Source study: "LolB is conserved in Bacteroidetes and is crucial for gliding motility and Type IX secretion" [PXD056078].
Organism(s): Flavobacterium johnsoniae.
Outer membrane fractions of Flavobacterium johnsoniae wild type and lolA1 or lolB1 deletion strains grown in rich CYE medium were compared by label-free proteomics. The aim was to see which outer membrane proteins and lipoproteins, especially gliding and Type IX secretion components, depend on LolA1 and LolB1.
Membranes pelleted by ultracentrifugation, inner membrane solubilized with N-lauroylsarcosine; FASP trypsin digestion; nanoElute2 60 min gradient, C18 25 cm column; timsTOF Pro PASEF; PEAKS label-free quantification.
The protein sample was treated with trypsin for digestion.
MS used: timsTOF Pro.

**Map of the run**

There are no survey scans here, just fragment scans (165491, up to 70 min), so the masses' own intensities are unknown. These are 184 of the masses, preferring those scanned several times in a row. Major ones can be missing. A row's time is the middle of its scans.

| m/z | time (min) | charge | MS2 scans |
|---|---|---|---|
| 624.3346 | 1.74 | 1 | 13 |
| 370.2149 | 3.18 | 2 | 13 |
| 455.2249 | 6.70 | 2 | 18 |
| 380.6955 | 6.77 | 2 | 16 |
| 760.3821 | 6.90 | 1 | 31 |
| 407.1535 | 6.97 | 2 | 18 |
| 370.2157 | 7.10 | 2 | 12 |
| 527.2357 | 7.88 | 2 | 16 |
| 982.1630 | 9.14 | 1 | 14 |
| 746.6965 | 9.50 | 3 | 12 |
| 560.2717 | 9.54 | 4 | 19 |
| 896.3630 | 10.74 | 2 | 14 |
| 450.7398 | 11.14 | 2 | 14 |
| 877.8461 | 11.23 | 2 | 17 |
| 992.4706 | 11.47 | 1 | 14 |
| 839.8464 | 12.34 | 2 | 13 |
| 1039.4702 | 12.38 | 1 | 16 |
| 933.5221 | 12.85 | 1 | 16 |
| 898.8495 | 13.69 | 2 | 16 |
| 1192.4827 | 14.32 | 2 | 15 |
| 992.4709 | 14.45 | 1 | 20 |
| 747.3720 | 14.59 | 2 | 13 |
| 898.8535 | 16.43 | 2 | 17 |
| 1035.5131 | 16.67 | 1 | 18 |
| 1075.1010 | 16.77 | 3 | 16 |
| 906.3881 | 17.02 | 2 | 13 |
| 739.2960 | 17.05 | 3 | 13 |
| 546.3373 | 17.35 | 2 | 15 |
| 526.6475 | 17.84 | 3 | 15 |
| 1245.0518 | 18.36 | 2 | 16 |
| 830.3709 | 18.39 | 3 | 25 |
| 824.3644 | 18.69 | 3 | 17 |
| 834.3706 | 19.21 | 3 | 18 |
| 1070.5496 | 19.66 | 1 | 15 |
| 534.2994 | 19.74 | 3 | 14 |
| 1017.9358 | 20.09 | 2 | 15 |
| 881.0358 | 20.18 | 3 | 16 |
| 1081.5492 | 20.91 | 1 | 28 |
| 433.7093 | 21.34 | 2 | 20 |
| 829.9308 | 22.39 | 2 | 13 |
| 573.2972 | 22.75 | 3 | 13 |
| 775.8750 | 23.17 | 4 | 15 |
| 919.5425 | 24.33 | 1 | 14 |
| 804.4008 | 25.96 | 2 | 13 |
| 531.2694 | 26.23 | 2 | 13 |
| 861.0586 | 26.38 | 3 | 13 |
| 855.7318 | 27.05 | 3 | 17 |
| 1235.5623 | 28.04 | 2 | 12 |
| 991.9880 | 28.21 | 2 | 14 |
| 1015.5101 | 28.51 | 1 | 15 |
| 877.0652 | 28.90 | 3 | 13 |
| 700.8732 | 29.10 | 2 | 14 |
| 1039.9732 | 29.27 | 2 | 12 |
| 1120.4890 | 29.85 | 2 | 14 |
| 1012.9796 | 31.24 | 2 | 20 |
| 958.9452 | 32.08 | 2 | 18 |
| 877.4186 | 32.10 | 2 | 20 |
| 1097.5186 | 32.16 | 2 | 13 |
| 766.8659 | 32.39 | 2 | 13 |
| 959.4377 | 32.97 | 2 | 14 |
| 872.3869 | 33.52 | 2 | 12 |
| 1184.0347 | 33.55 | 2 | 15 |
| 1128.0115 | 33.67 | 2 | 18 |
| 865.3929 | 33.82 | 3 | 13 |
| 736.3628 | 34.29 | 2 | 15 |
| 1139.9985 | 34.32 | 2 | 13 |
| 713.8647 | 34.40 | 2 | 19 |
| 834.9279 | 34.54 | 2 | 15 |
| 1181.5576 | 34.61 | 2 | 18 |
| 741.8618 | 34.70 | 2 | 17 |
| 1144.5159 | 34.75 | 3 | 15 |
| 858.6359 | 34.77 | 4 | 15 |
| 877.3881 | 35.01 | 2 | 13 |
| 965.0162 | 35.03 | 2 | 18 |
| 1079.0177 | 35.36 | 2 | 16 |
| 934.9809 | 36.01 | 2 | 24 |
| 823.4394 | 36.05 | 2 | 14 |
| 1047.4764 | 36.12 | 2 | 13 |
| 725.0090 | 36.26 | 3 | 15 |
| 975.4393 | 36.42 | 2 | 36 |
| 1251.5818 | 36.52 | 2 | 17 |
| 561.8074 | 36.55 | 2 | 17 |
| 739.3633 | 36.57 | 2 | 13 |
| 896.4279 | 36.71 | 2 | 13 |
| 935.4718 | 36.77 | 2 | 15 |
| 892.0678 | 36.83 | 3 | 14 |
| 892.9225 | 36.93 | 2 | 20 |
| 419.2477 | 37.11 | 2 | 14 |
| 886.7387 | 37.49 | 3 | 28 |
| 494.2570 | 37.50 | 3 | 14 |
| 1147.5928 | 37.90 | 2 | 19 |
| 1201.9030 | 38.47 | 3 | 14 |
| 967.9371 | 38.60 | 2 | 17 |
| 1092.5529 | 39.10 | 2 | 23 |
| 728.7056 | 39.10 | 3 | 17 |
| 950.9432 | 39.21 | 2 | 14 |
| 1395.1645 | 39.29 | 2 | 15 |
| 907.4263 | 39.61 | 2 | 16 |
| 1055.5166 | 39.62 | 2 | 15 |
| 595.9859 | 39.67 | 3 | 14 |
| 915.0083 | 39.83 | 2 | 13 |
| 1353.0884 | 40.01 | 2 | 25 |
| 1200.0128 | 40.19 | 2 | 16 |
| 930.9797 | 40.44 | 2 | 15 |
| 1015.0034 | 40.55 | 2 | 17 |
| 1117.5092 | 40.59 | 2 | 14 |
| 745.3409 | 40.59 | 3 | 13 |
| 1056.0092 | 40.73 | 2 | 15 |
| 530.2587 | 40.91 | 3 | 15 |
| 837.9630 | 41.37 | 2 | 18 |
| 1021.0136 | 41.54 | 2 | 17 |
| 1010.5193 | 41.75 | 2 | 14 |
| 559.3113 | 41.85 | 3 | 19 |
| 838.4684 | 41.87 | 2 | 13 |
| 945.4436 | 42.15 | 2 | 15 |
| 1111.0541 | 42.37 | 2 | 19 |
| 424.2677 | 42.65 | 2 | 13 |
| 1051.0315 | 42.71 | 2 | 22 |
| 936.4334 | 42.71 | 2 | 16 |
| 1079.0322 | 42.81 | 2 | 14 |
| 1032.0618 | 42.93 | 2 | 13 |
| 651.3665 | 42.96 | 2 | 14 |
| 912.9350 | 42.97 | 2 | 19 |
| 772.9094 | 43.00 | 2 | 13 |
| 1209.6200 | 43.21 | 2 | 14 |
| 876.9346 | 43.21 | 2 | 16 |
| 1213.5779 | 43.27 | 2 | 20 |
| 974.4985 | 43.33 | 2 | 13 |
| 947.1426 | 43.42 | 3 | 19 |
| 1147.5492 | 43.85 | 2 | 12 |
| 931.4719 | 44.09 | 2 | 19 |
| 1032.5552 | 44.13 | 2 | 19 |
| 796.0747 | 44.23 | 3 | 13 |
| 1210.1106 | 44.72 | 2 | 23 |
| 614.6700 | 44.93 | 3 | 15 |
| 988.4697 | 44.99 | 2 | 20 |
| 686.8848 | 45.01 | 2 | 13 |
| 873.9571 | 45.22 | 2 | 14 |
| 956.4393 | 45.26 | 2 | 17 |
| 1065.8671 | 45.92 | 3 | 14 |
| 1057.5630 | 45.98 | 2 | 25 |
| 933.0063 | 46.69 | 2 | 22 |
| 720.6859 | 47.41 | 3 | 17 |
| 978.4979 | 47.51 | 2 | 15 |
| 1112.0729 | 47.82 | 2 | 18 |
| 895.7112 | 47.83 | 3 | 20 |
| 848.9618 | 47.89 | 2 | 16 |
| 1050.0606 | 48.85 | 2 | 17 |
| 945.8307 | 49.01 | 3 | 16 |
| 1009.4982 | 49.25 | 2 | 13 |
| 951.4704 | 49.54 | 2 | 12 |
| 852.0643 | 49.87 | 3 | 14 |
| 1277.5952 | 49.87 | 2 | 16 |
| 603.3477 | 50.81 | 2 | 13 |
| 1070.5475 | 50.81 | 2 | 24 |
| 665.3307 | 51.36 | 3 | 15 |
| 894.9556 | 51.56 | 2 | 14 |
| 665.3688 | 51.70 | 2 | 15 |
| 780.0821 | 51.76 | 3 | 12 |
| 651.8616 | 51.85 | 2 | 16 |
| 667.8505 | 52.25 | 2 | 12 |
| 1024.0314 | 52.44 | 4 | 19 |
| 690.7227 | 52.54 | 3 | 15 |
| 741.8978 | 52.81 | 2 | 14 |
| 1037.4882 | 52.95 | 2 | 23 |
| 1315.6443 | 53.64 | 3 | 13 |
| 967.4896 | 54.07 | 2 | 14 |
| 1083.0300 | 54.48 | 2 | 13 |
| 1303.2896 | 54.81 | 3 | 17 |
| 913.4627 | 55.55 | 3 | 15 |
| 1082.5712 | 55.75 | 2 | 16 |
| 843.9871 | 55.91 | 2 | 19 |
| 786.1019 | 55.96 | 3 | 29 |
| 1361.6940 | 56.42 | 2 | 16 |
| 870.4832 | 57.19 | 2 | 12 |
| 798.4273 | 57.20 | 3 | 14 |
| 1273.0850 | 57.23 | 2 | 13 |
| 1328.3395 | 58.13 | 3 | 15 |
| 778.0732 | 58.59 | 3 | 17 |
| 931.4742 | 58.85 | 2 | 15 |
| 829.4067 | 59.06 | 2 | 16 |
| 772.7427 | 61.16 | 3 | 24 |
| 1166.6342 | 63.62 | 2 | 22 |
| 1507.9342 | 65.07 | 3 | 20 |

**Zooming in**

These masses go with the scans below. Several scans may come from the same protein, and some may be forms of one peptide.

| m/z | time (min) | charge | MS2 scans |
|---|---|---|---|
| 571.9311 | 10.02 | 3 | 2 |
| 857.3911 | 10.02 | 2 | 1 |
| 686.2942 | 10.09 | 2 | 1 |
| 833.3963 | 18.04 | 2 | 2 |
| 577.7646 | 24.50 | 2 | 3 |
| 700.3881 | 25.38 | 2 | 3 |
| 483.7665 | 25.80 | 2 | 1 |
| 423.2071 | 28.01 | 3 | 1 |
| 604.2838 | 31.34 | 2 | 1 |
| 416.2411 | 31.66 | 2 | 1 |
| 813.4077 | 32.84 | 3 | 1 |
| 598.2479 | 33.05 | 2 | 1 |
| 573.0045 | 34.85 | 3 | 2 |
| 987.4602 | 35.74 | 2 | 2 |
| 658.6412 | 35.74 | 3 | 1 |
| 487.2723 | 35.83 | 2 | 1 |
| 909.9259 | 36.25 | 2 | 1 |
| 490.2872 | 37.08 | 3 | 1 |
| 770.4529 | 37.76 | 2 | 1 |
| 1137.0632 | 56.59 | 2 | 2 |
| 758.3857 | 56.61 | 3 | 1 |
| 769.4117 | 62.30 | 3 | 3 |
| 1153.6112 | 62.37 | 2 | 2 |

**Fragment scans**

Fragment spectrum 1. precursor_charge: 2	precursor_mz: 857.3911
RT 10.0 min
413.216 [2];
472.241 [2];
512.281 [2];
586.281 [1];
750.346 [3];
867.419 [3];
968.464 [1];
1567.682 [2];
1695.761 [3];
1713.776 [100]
Assignments:
  413.216 y(3)
  472.241 b(4)
  512.281 y(4)
  586.281 b(5)
  750.346 y(12)++
  867.419 y(7)
  968.464 y(8)
  1567.682 b(13)
  1713.776 prec
Best candidate: VDKENC[Carbamidomethyl]TPEEVHEK [90%]
Source protein: Large ribosomal subunit assembly factor BipA (bipA, A0A1M5JGF5)

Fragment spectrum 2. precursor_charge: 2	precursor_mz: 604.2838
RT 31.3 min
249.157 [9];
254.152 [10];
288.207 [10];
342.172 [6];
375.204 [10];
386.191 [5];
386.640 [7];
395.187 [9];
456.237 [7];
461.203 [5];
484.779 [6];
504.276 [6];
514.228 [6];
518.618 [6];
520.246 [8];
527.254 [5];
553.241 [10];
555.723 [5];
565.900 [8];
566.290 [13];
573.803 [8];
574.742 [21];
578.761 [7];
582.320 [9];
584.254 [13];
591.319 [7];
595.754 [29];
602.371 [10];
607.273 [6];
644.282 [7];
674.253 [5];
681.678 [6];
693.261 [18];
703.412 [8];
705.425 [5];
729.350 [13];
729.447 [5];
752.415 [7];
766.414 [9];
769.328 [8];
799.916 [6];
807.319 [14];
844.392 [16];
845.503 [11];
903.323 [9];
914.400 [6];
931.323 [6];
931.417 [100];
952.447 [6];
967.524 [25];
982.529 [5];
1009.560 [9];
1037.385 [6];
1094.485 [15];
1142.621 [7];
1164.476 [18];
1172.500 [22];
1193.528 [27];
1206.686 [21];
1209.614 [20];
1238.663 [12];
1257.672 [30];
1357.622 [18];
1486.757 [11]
Assignments:
  249.157 a(2)
  288.207 y(2)
  461.203 b(4)-H2O
  566.290 y(4)
  729.350 y(5)
  844.392 y(6)
  914.400 y(7)-NH3
  931.417 y(7)
  1094.485 y(8)
Best candidate: LYSDYYDLR [99%]
Source protein: Transcriptional regulator, TetR family (SAMN05444388_104208, A0A1M5MKV9)

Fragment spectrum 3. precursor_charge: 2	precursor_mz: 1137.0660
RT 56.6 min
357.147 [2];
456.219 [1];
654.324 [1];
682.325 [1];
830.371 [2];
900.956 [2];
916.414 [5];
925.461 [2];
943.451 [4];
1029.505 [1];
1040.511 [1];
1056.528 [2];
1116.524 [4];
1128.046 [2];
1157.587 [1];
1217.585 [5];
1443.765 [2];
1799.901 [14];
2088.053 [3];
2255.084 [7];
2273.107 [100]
Assignments:
  654.324 y(6)
  830.371 b(8)
  916.414 y(8)
  925.461 b(9)-H2O
  943.451 b(9)
  1029.505 y(9)
  1056.528 b(10)
  1116.524 y(10)
  1128.046 prec-H2O++
  1157.587 b(11)
  1217.585 y(11)
  1443.765 y(13)
  1799.901 y(16)
  2273.107 prec
Best candidate: VSEGTPQMLITSLDFSSFTGR [90%]
Source protein: Large ribosomal subunit assembly factor BipA (bipA, A0A1M5JGF5)

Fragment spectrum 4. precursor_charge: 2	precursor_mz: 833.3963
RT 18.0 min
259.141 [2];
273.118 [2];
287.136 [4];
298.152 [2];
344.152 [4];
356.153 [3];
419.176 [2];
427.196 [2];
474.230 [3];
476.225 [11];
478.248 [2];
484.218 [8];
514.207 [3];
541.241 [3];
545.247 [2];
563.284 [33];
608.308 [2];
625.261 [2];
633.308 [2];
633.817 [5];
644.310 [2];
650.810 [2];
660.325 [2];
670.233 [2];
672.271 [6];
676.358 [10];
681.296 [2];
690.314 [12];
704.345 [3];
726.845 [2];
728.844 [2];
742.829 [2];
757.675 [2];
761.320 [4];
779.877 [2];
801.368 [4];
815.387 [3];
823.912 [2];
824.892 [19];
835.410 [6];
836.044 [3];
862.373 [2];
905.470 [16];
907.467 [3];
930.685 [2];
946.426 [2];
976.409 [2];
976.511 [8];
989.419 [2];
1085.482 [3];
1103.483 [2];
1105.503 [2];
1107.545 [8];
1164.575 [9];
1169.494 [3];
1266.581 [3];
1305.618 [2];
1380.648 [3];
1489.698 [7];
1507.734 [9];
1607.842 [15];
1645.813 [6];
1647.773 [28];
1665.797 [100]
Assignments:
  259.141 a(4)
  273.118 internal SGAG
  287.136 b(4)
  344.152 b(5)
  484.218 b(7)-H2O
  541.241 b(8)-H2O
  563.284 y(5)
  633.308 y(12)++
  672.271 b(9)-H2O
  676.358 y(6)
  761.320 b(10)
  824.892 prec-NH3++
  862.373 b(11)
  905.470 y(8)
  976.511 y(9)
  1107.545 y(10)
  1164.575 y(11)
  1305.618 y(13)-NH3
  1489.698 y(16)-H2O
  1507.734 y(16)
  1665.797 prec
Best candidate: ASGAGGTGMATQISSQNK [99%]
Source protein: Aspartyl protease (SAMN05444388_101680, A0A1M5H383)

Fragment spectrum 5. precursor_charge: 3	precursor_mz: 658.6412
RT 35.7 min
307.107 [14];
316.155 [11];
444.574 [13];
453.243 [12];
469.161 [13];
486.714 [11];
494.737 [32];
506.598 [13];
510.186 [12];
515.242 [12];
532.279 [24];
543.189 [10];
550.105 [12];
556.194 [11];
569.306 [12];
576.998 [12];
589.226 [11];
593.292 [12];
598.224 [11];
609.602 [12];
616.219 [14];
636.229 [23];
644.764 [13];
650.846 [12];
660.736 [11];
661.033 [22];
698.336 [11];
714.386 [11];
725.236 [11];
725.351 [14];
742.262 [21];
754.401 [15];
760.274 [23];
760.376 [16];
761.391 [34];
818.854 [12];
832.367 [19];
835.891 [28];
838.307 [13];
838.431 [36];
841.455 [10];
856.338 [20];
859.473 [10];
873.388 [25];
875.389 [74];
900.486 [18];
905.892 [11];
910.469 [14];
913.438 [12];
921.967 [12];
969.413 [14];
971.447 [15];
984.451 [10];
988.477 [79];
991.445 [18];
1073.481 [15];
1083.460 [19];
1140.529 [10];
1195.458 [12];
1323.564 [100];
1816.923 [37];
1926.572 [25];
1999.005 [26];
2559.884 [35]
Assignments:
  469.161 b(4)-H2O
  494.737 y(8)++
  515.242 y(4)-NH3
  532.279 y(4)
  742.262 b(7)-H2O
  760.274 b(7)
  856.338 b(8)-NH3
  875.389 y(7)
  969.413 b(9)-NH3
  971.447 y(8)-NH3
  988.477 y(8)
Best candidate: ENENTGDLILDNNDLER [90%]
Source protein: Large ribosomal subunit assembly factor BipA (bipA, A0A1M5JGF5)

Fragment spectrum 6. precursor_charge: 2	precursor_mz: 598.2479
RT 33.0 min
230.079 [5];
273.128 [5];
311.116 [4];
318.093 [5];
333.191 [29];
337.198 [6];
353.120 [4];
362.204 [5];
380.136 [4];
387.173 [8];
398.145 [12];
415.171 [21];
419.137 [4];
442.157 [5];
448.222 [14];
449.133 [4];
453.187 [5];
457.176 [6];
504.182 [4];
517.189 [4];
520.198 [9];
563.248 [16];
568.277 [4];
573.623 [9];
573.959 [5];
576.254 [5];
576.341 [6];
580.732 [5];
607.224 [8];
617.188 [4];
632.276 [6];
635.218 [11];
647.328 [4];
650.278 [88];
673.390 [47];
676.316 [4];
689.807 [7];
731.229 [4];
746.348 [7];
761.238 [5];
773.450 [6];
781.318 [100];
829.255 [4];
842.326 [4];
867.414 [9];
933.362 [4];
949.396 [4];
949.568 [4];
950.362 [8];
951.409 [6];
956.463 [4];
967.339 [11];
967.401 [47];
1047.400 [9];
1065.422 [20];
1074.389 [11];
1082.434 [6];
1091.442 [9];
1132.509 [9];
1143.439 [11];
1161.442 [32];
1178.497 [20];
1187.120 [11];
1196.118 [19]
Assignments:
  318.093 internal SDD
  333.191 y(2)
  387.173 a(3)
  398.145 b(3)-NH3
  415.171 b(3)
  448.222 y(3)
  449.133 internal MSDD
  563.248 y(4)
  632.276 y(5)-H2O
  650.278 y(5)
  781.318 y(6)
  949.396 y(7)-H2O
  950.362 y(7)-NH3
  967.401 y(7)
Best candidate: NNWMSDDWK [99%]
Source protein: Large ribosomal subunit assembly factor BipA (bipA, A0A1M5JGF5)

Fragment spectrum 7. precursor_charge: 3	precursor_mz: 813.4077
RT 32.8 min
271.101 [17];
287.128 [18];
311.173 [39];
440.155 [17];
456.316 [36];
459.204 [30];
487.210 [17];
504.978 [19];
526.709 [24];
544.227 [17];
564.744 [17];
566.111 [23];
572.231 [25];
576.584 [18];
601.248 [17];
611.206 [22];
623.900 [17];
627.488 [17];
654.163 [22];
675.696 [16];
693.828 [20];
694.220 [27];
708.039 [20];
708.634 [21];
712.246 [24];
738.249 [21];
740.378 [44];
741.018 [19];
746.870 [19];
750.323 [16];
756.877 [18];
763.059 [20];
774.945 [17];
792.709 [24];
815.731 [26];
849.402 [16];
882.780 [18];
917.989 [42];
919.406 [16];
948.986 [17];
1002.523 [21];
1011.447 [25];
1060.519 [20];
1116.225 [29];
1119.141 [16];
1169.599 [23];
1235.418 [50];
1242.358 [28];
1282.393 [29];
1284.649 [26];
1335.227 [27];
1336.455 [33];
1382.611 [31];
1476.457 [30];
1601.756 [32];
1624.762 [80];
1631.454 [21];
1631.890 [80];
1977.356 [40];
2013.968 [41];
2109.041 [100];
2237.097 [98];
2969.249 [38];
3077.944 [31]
Assignments:
  311.173 b(3)-H2O
  456.316 y(4)
  917.989 y(17)++
  2109.041 y(20)
  2237.097 y(21)
Best candidate: VTQGGC[Carbamidomethyl]PIINTATEADDTHPVLK selected as M+1 [60%]
Source protein: Transcriptional regulator, TetR family (SAMN05444388_104208, A0A1M5MKV9), if the peptide is right

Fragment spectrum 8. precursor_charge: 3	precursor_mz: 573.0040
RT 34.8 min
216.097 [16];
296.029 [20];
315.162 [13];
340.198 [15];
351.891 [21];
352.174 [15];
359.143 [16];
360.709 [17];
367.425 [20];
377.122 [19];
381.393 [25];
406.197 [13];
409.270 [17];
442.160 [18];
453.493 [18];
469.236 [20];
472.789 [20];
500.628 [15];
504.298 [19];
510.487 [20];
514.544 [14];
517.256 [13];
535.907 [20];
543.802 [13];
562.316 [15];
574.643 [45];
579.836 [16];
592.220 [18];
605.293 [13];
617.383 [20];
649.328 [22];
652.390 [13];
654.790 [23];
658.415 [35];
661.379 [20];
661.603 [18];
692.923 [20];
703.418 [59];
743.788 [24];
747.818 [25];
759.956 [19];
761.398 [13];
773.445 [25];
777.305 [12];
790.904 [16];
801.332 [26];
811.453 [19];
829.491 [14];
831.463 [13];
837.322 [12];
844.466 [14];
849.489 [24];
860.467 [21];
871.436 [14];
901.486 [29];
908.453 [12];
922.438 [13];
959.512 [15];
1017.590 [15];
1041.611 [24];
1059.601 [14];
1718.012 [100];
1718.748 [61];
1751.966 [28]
Assignments:
  315.162 y(3)-H2O
  472.789 b(10)++
  579.836 b(12)++
  658.415 y(6)
  661.379 y(13)++
  692.923 b(14)++
  703.418 b(7)
  773.445 y(7)
  844.466 y(8)
  901.486 y(9)
  1059.601 b(11)
Best candidate: AKPVHGIIGADVLLEGK [99%]
Source protein: Aspartyl protease (SAMN05444388_101680, A0A1M5H383)

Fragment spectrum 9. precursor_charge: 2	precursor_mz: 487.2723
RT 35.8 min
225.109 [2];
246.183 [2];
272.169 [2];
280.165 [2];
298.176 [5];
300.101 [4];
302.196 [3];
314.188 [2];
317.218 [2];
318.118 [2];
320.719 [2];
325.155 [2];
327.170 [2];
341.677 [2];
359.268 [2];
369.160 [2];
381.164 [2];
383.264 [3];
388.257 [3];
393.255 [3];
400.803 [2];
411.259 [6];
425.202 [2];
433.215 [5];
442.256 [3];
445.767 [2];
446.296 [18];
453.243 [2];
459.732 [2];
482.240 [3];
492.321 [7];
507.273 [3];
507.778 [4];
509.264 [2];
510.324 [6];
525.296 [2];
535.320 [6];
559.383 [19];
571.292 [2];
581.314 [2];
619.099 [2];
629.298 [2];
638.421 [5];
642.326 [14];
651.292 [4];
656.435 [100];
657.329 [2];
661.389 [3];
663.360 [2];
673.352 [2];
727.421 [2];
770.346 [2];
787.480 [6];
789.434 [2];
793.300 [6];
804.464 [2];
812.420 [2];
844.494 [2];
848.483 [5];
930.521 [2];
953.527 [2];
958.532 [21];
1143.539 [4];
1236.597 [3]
Assignments:
  246.183 y(2)
  280.165 internal PIS-H2O
  298.176 internal PIS
  300.101 b(3)-H2O
  318.118 b(3)
  359.268 y(3)
  411.259 internal PISL
  446.296 y(4)
  559.383 y(5)
  638.421 y(6)-H2O
  656.435 y(6)
  787.480 y(7)
  844.494 y(8)
Best candidate: EGMPISLVK [99%]
Source protein: Large ribosomal subunit assembly factor BipA (bipA, A0A1M5JGF5)

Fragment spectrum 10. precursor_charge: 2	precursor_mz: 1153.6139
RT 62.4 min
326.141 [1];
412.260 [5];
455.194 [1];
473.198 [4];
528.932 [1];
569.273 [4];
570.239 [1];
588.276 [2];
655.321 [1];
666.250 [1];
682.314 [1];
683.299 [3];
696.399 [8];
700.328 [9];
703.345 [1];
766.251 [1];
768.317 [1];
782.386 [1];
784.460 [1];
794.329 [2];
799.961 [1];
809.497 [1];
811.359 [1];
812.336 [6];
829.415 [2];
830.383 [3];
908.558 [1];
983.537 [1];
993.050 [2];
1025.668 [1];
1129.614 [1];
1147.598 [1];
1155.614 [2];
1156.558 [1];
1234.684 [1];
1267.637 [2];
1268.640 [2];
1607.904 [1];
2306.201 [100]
Assignments:
  326.141 b(3)-H2O
  412.260 y(4)
  455.194 b(4)-H2O
  473.198 b(4)
  682.314 b(6)-H2O
  683.299 b(6)-NH3
  696.399 y(7)
  700.328 b(6)
  809.497 y(8)
  811.359 b(7)-H2O
  812.336 b(7)-NH3
  908.558 y(9)
  1267.637 b(11)
  1268.640 b(11) isotope
  2306.201 prec
Best candidate: NQTENIEPLLDMVIANVPAPK [90%]
Source protein: Large ribosomal subunit assembly factor BipA (bipA, A0A1M5JGF5)

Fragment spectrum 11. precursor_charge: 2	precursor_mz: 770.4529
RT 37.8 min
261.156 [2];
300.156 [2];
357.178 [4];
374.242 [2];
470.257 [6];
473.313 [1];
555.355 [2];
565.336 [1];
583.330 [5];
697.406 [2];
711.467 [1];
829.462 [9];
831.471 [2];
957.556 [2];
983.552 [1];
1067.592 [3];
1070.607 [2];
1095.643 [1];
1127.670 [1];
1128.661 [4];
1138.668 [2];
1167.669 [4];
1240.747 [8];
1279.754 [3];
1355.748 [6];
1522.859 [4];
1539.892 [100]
Assignments:
  261.156 y(2)
  300.156 b(3)
  374.242 y(3)
  470.257 b(5)
  473.313 y(4)
  555.355 y(5)-NH3
  565.336 b(6)-H2O
  697.406 b(13)++
  829.462 y(7)
  957.556 y(8)
  1067.592 b(10)
  1127.670 y(10)
  1240.747 y(11)
  1279.754 b(12)
  1355.748 y(12)
  1539.892 prec
Best candidate: AIDLGLKPC[Carbamidomethyl]VVINK [99%]
Source protein: Large ribosomal subunit assembly factor BipA (bipA, A0A1M5JGF5)

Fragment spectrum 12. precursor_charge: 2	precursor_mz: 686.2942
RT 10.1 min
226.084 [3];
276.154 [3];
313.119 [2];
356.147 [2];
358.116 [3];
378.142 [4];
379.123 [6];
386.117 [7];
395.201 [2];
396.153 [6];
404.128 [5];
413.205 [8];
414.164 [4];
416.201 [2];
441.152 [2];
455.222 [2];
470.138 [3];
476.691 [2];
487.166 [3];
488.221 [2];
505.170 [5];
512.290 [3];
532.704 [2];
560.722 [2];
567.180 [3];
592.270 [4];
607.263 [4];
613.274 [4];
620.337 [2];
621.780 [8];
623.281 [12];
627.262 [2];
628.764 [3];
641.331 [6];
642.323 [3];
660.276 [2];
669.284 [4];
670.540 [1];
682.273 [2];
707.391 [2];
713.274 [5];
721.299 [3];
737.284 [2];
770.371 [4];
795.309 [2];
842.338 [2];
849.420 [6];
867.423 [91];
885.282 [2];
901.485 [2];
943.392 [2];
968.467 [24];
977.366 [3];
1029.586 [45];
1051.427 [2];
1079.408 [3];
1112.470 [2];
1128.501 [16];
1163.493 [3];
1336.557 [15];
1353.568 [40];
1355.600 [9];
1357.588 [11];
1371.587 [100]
Against scan 1, the neutral mass is about 342.19 Da lighter. The peaks in common include that scan's y(4), y(7) and y(8).
Assignments:
  226.084 b(2)-H2O
  276.154 y(2)
  356.147 internal PEE
  386.117 b(3)-H2O
  395.201 y(3)-H2O
  404.128 b(3)
  487.166 b(4)-H2O
  505.170 b(4)
  512.290 y(4)
  592.270 internal PEEVH
  621.780 y(10)++
  641.331 y(5)
  770.371 y(6)
  849.420 y(7)-H2O
  867.423 y(7)
  968.467 y(8)
  1079.408 b(9)-NH3
  1128.501 y(9)
  1371.587 prec
Best candidate: ENC[Carbamidomethyl]TPEEVHEK [99%]
Source protein: Large ribosomal subunit assembly factor BipA (bipA, A0A1M5JGF5)

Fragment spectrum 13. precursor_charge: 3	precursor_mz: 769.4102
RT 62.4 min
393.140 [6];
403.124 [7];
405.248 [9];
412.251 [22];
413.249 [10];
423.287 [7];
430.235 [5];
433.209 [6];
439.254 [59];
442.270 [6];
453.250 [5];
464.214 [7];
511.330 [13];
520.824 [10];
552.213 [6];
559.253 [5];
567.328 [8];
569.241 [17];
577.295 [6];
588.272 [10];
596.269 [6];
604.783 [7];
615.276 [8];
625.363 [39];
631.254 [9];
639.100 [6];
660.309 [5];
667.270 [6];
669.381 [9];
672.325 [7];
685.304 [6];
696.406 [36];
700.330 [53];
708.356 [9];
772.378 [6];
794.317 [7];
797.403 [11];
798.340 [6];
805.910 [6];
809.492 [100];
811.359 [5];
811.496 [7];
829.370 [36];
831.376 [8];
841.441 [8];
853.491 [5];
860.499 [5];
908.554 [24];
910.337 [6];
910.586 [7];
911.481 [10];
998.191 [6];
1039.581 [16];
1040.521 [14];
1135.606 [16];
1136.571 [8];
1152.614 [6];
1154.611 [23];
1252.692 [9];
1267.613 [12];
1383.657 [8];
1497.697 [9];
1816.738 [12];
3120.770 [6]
The same neutral mass as scan 10, at another charge and at about the same time. Shared peaks include scan 10's b(6), b(11), y(4), y(7), y(8) and y(9).
Assignments:
  405.248 y(8)++
  412.251 y(4)
  439.254 internal PLLD
  511.330 y(5)
  569.241 b(5)-H2O
  625.363 y(6)
  696.406 y(7)
  700.330 b(6)
  809.492 y(8)
  811.359 b(7)-H2O
  829.370 b(7)
  860.499 y(16)++
  908.554 y(9)
  1039.581 y(10)
  1154.611 y(11)
  1267.613 b(11)
  1497.697 b(13)
Best candidate: NQTENIEPLLDMVIANVPAPK [99%]
Source protein: Large ribosomal subunit assembly factor BipA (bipA, A0A1M5JGF5)

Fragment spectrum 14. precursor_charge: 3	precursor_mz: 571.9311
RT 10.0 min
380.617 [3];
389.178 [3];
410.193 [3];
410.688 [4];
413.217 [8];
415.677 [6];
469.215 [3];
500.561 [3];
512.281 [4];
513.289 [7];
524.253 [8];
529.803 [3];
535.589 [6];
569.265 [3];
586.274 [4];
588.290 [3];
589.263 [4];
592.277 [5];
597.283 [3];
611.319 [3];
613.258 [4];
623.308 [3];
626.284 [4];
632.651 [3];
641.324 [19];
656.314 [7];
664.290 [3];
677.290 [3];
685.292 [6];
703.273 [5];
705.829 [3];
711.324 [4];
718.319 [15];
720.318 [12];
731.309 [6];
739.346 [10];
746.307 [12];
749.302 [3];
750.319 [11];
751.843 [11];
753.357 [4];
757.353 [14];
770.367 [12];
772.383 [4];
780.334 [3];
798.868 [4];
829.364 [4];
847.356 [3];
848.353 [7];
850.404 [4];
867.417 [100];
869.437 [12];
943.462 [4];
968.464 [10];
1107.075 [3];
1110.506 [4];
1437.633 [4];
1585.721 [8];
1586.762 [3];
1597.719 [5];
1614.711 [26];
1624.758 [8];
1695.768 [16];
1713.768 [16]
The same neutral mass as scan 1, in a different charge state and at about the same time. The peaks in common include scan 1's b(5), y(3), y(4), y(7) and y(8).
Assignments:
  413.217 y(3)
  415.677 b(7)-NH3++
  500.561 y(12)+++
  512.281 y(4)
  586.274 b(5)
  613.258 y(10)-NH3++
  623.308 y(5)-H2O
  641.324 y(5)
  677.290 y(11)-H2O++
  718.319 a(6)
  746.307 b(6)
  770.367 y(6)
  847.356 b(7)
  850.404 y(7)-NH3
  867.417 y(7)
  968.464 y(8)
  1614.711 y(13)
  1713.768 prec
Best candidate: VDKENC[Carbamidomethyl]TPEEVHEK [99%]
Source protein: Large ribosomal subunit assembly factor BipA (bipA, A0A1M5JGF5)

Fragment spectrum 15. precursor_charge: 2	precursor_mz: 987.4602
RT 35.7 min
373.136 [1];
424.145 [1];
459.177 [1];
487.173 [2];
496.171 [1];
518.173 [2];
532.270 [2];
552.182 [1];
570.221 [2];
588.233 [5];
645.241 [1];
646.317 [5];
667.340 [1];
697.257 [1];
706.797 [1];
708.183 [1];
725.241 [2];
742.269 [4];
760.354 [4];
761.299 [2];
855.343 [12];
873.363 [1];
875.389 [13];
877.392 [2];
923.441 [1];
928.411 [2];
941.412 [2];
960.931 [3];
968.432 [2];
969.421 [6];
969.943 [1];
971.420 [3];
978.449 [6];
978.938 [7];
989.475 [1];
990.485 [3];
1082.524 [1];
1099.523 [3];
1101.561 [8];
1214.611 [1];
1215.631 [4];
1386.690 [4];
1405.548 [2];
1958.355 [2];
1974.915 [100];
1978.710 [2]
Assignments:
  373.136 b(3)
  487.173 b(4)
  532.270 y(4)
  570.221 b(5)-H2O
  588.233 b(5)
  645.241 b(6)
  646.317 y(5)
  742.269 b(7)-H2O
  760.354 y(6)
  855.343 b(8)-H2O
  873.363 b(8)
  875.389 y(7)
  968.432 b(9)-H2O
  969.421 b(9)-NH3
  978.449 prec-H2O++
  978.938 prec-NH3++
  1099.523 b(10)
  1101.561 y(9)
  1386.690 y(12)
Best candidate: ENENTGDLILDNNDLER [99%]
Source protein: Large ribosomal subunit assembly factor BipA (bipA, A0A1M5JGF5)

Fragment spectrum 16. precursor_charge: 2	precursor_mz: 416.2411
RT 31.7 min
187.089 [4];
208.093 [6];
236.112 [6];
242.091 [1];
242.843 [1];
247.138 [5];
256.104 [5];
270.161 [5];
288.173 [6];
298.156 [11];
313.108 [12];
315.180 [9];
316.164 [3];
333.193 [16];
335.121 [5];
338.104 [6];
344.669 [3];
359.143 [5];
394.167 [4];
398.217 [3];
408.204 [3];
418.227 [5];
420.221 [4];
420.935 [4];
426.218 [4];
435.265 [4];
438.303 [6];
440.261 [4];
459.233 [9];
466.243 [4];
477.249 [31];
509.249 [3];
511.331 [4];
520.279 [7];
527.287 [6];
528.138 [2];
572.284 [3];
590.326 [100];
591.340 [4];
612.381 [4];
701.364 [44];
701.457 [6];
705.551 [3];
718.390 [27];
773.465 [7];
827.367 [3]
Assignments:
  315.180 y(2)-H2O
  316.164 y(2)-NH3
  333.193 y(2)
  420.221 y(3)
  459.233 y(4)-H2O
  477.249 y(4)
  590.326 y(5)
  701.364 y(6)-NH3
  718.390 y(6)
Best candidate: LQLGSWK [95%]
Source protein: Aspartyl protease (SAMN05444388_101680, A0A1M5H383)

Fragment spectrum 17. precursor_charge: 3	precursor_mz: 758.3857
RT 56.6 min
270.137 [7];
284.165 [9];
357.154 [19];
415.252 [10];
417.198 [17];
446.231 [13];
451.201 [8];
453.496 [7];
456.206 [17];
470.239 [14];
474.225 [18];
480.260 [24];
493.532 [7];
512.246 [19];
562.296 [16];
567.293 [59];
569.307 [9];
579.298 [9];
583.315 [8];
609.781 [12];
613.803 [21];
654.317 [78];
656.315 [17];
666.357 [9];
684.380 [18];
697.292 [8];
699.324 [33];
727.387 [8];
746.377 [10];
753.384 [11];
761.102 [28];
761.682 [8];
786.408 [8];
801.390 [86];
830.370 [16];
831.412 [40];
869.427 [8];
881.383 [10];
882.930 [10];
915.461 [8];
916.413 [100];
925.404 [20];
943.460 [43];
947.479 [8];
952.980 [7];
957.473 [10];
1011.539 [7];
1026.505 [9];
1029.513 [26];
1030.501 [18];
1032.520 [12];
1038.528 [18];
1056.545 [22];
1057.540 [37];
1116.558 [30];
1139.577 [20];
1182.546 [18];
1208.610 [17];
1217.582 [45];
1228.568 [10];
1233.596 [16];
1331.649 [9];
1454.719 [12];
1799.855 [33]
The same neutral mass as scan 3, in a different charge state and at about the same time. The peaks in common include scan 3's b(8), b(9), b(10), y(6), y(8), y(9) and y(11).
Assignments:
  417.198 internal TSLD
  456.206 b(5)-H2O
  474.225 b(5)
  480.260 y(4)
  567.293 y(5)
  654.317 y(6)
  684.380 internal PQMLIT
  699.324 b(7)
  801.390 y(7)
  830.370 b(8)
  915.461 a(9)
  916.413 y(8)
  943.460 b(9)
  1029.513 y(9)
  1038.528 b(10)-H2O
  1056.545 b(10)
  1139.577 b(11)-H2O
  1217.582 y(11)
  1454.719 b(14)-H2O
Best candidate: VSEGTPQMLITSLDFSSFTGR [90%]
Source protein: Large ribosomal subunit assembly factor BipA (bipA, A0A1M5JGF5)

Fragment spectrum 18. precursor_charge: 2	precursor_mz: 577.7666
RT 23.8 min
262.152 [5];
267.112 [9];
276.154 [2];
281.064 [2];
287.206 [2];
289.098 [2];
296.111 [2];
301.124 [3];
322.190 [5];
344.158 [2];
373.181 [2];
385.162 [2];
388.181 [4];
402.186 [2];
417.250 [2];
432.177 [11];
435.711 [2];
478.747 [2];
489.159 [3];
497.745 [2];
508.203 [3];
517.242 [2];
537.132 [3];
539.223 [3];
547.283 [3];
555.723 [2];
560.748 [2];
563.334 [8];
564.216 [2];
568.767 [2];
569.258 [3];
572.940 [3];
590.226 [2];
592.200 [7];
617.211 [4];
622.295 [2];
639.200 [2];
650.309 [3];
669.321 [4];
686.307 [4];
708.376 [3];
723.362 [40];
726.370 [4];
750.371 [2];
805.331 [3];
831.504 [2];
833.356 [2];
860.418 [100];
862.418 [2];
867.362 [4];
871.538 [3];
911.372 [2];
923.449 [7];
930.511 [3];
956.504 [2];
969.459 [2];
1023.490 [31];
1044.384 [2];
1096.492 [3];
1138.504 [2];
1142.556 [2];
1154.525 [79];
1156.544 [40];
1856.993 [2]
Assignments:
  267.112 a(2)
  289.098 internal C[Carbamidomethyl]Q
  322.190 y(2)
  402.186 internal C[Carbamidomethyl]QL
  432.177 b(3)
  563.334 y(4)
  568.767 prec-H2O++
  569.258 prec-NH3++
  592.200 b(4)
  723.362 y(5)
  833.356 b(6)
  860.418 y(6)
  1023.490 y(7)
  1154.525 prec
Best candidate: MYHC[Carbamidomethyl]QLFR [98%]
Source protein: Large ribosomal subunit assembly factor BipA (bipA, A0A1M5JGF5)

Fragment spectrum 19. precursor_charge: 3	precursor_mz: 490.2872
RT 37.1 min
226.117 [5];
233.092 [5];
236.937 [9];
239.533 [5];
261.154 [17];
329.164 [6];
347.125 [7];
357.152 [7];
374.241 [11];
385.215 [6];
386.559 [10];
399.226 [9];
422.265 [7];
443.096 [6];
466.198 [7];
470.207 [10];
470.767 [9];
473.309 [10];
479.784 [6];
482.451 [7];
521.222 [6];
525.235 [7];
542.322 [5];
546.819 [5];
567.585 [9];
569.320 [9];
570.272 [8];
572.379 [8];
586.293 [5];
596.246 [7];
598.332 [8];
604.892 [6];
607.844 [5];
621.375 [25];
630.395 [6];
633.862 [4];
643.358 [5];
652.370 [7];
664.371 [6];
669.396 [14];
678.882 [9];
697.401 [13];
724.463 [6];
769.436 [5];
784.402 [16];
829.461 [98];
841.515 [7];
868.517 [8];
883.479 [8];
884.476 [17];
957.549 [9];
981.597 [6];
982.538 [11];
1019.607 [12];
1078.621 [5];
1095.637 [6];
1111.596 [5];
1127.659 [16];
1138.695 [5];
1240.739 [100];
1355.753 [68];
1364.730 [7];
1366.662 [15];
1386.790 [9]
Against scan 11, this peptide measures about 71.05 Da lighter. Shared peaks include that scan's y(2), y(3), y(4), y(7), y(8), y(10), y(11) and y(12).
Assignments:
  261.154 y(2)
  374.241 y(3)
  399.226 b(4)
  470.767 y(8)-NH3++
  473.309 y(4)
  572.379 y(5)
  669.396 y(12)-H2O++
  829.461 y(7)
  957.549 y(8)
  1095.637 b(10)
  1127.659 y(10)
  1240.739 y(11)
  1355.753 y(12)
Best candidate: IDLGLKPC[Carbamidomethyl]VVINK [99%]
Source protein: Large ribosomal subunit assembly factor BipA (bipA, A0A1M5JGF5)

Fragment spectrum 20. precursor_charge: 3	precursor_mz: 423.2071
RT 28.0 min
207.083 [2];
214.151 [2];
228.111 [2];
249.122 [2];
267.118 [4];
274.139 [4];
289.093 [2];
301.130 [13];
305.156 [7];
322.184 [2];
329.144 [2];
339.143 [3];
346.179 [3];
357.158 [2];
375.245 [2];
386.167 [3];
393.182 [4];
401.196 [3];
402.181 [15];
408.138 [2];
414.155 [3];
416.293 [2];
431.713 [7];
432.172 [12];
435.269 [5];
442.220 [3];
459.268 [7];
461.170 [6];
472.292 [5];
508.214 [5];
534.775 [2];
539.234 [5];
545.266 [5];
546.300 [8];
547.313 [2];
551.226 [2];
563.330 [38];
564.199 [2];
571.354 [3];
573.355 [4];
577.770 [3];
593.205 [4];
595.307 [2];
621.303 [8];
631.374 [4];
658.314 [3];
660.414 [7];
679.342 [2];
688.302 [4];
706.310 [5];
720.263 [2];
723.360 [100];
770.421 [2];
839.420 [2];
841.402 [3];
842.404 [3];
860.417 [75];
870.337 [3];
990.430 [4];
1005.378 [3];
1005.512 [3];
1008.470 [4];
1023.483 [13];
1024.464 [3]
Relative to scan 18, this peptide measures about 113.08 Da heavier. Shared peaks include scan 18's y(2), y(4), y(5), y(6) and y(7).
Assignments:
  301.130 internal YH
  305.156 y(2)-NH3
  322.184 y(2)
  402.181 internal C[Carbamidomethyl]QL
  432.172 internal MYH
  435.269 y(3)
  546.300 y(4)-NH3
  563.330 y(4)
  577.770 y(8)++
  723.360 y(5)
  860.417 y(6)
  1023.483 y(7)
Best candidate: IMYHC[Carbamidomethyl]QLFR [99%]
Source protein: Large ribosomal subunit assembly factor BipA (bipA, A0A1M5JGF5)

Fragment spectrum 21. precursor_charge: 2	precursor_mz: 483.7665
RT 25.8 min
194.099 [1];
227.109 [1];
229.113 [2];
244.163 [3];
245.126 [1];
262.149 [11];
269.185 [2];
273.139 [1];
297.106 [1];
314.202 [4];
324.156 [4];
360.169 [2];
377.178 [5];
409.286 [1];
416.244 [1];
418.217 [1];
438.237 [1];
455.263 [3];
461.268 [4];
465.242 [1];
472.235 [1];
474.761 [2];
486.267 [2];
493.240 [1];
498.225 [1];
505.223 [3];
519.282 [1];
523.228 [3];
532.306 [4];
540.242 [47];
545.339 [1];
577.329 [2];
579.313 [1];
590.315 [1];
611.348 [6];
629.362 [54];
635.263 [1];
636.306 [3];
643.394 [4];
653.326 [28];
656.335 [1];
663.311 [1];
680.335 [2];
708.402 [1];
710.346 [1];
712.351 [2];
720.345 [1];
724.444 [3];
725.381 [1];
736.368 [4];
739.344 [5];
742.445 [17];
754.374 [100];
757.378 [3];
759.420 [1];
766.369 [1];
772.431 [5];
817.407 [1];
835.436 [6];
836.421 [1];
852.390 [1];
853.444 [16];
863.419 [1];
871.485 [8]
Assignments:
  245.126 y(2)-NH3
  262.149 y(2)
  377.178 y(3)
  409.286 b(4)-H2O
  418.217 y(7)-H2O++
  474.761 prec-H2O++
  540.242 y(4)
  653.326 y(5)
  736.368 y(6)-H2O
  754.374 y(6)
  835.436 y(7)-H2O
  836.421 y(7)-NH3
  853.444 y(7)
Best candidate: LVTIYDSR [99%]
Source protein: Threonine/homoserine efflux transporter RhtA (SAMN05444388_11213, A0A1M5TRM0)

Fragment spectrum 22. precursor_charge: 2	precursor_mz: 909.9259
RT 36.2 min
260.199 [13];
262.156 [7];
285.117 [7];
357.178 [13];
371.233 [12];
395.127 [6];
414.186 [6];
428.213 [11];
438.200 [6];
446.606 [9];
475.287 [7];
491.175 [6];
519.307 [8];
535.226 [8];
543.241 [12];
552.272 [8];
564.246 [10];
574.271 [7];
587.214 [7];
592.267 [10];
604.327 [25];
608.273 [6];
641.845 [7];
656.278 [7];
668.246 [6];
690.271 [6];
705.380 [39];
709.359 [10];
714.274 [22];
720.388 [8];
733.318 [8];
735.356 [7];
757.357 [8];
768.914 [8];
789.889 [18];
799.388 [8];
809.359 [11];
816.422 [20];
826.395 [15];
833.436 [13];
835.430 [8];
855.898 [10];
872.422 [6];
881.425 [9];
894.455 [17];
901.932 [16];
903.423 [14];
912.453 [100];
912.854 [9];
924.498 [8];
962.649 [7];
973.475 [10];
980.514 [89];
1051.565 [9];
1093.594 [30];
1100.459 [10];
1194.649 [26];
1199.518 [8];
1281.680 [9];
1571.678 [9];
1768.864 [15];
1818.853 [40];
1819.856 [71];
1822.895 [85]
Assignments:
  519.307 y(5)
  872.422 y(17)-H2O++
  881.425 y(17)++
  1100.459 b(11)
  1571.678 b(16)
  1818.853 prec
  1819.856 prec isotope
Best candidate: GYSGTSMSDITEATGLTK [60%]
Source protein: Transcriptional regulator, TetR family (SAMN05444388_104208, A0A1M5MKV9), if the peptide is right

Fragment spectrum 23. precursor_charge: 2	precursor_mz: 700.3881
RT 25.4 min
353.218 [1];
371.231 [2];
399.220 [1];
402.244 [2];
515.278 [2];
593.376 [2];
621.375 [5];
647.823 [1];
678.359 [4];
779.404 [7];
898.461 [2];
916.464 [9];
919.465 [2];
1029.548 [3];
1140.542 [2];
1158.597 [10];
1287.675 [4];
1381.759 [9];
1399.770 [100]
Assignments:
  353.218 b(3)-H2O
  371.231 b(3)
  402.244 y(4)
  515.278 y(9)++
  593.376 a(5)
  621.375 b(5)
  678.359 y(6)
  779.404 y(7)
  898.461 y(8)-H2O
  916.464 y(8)
  1029.548 y(9)
  1158.597 y(10)
  1399.770 prec
Best candidate: IKEIHTFEGLGR [50%]; else IKELHTFEGLGR [50%]
Leucine and isoleucine cannot be told apart here.
Source protein: Large ribosomal subunit assembly factor BipA (bipA, A0A1M5JGF5)

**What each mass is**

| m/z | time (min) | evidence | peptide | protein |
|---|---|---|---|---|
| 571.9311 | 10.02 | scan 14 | VDKENC[Carbamidomethyl]TPEEVHEK | bipA |
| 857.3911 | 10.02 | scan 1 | VDKENC[Carbamidomethyl]TPEEVHEK | bipA |
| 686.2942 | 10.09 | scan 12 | ENC[Carbamidomethyl]TPEEVHEK | bipA |
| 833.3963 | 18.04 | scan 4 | ASGAGGTGMATQISSQNK | Aspartyl protease (A0A1M5H383) |
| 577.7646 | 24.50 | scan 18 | MYHC[Carbamidomethyl]QLFR | bipA |
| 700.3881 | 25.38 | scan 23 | IKEIHTFEGLGR (I or L uncertain) | bipA |
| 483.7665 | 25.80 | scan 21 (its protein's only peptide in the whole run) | LVTIYDSR | Threonine/homoserine efflux transporter RhtA (A0A1M5TRM0) (rests on one peptide) |
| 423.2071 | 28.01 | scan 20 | IMYHC[Carbamidomethyl]QLFR | bipA |
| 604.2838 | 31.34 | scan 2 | LYSDYYDLR | Transcriptional regulator, TetR family (A0A1M5MKV9) |
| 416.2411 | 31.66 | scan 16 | LQLGSWK | Aspartyl protease (A0A1M5H383) |
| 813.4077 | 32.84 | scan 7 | VTQGGC[Carbamidomethyl]PIINTATEADDTHPVLK selected as M+1 (uncertain) | Transcriptional regulator, TetR family (A0A1M5MKV9), if the peptide is right |
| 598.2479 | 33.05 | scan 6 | NNWMSDDWK | bipA |
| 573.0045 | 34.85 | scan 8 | AKPVHGIIGADVLLEGK | Aspartyl protease (A0A1M5H383) |
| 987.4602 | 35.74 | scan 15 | ENENTGDLILDNNDLER | bipA |
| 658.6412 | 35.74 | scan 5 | ENENTGDLILDNNDLER | bipA |
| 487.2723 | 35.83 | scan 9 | EGMPISLVK | bipA |
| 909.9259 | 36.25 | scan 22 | GYSGTSMSDITEATGLTK (uncertain) | Transcriptional regulator, TetR family (A0A1M5MKV9), if the peptide is right |
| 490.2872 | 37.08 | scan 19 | IDLGLKPC[Carbamidomethyl]VVINK | bipA |
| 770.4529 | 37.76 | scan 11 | AIDLGLKPC[Carbamidomethyl]VVINK | bipA |
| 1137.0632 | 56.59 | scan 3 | VSEGTPQMLITSLDFSSFTGR | bipA |
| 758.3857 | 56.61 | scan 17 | VSEGTPQMLITSLDFSSFTGR | bipA |
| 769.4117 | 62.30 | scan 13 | NQTENIEPLLDMVIANVPAPK | bipA |
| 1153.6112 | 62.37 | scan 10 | NQTENIEPLLDMVIANVPAPK | bipA |

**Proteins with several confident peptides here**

- Scans 1, 3, 5, 6, 9, 10, 11, 12, 13, 14, 15, 17, 18, 19, 20 and 23: 12 peptides of Large ribosomal subunit assembly factor BipA (bipA, A0A1M5JGF5). These scans cover residues 24-49, 115-142, 168-218, 231-239 and 249-260 of its 598 residues.
- Scans 4, 8 and 16: 3 peptides of Aspartyl protease (SAMN05444388_101680, A0A1M5H383). These scans cover residues 69-93 and 116-132 of its 145 residues.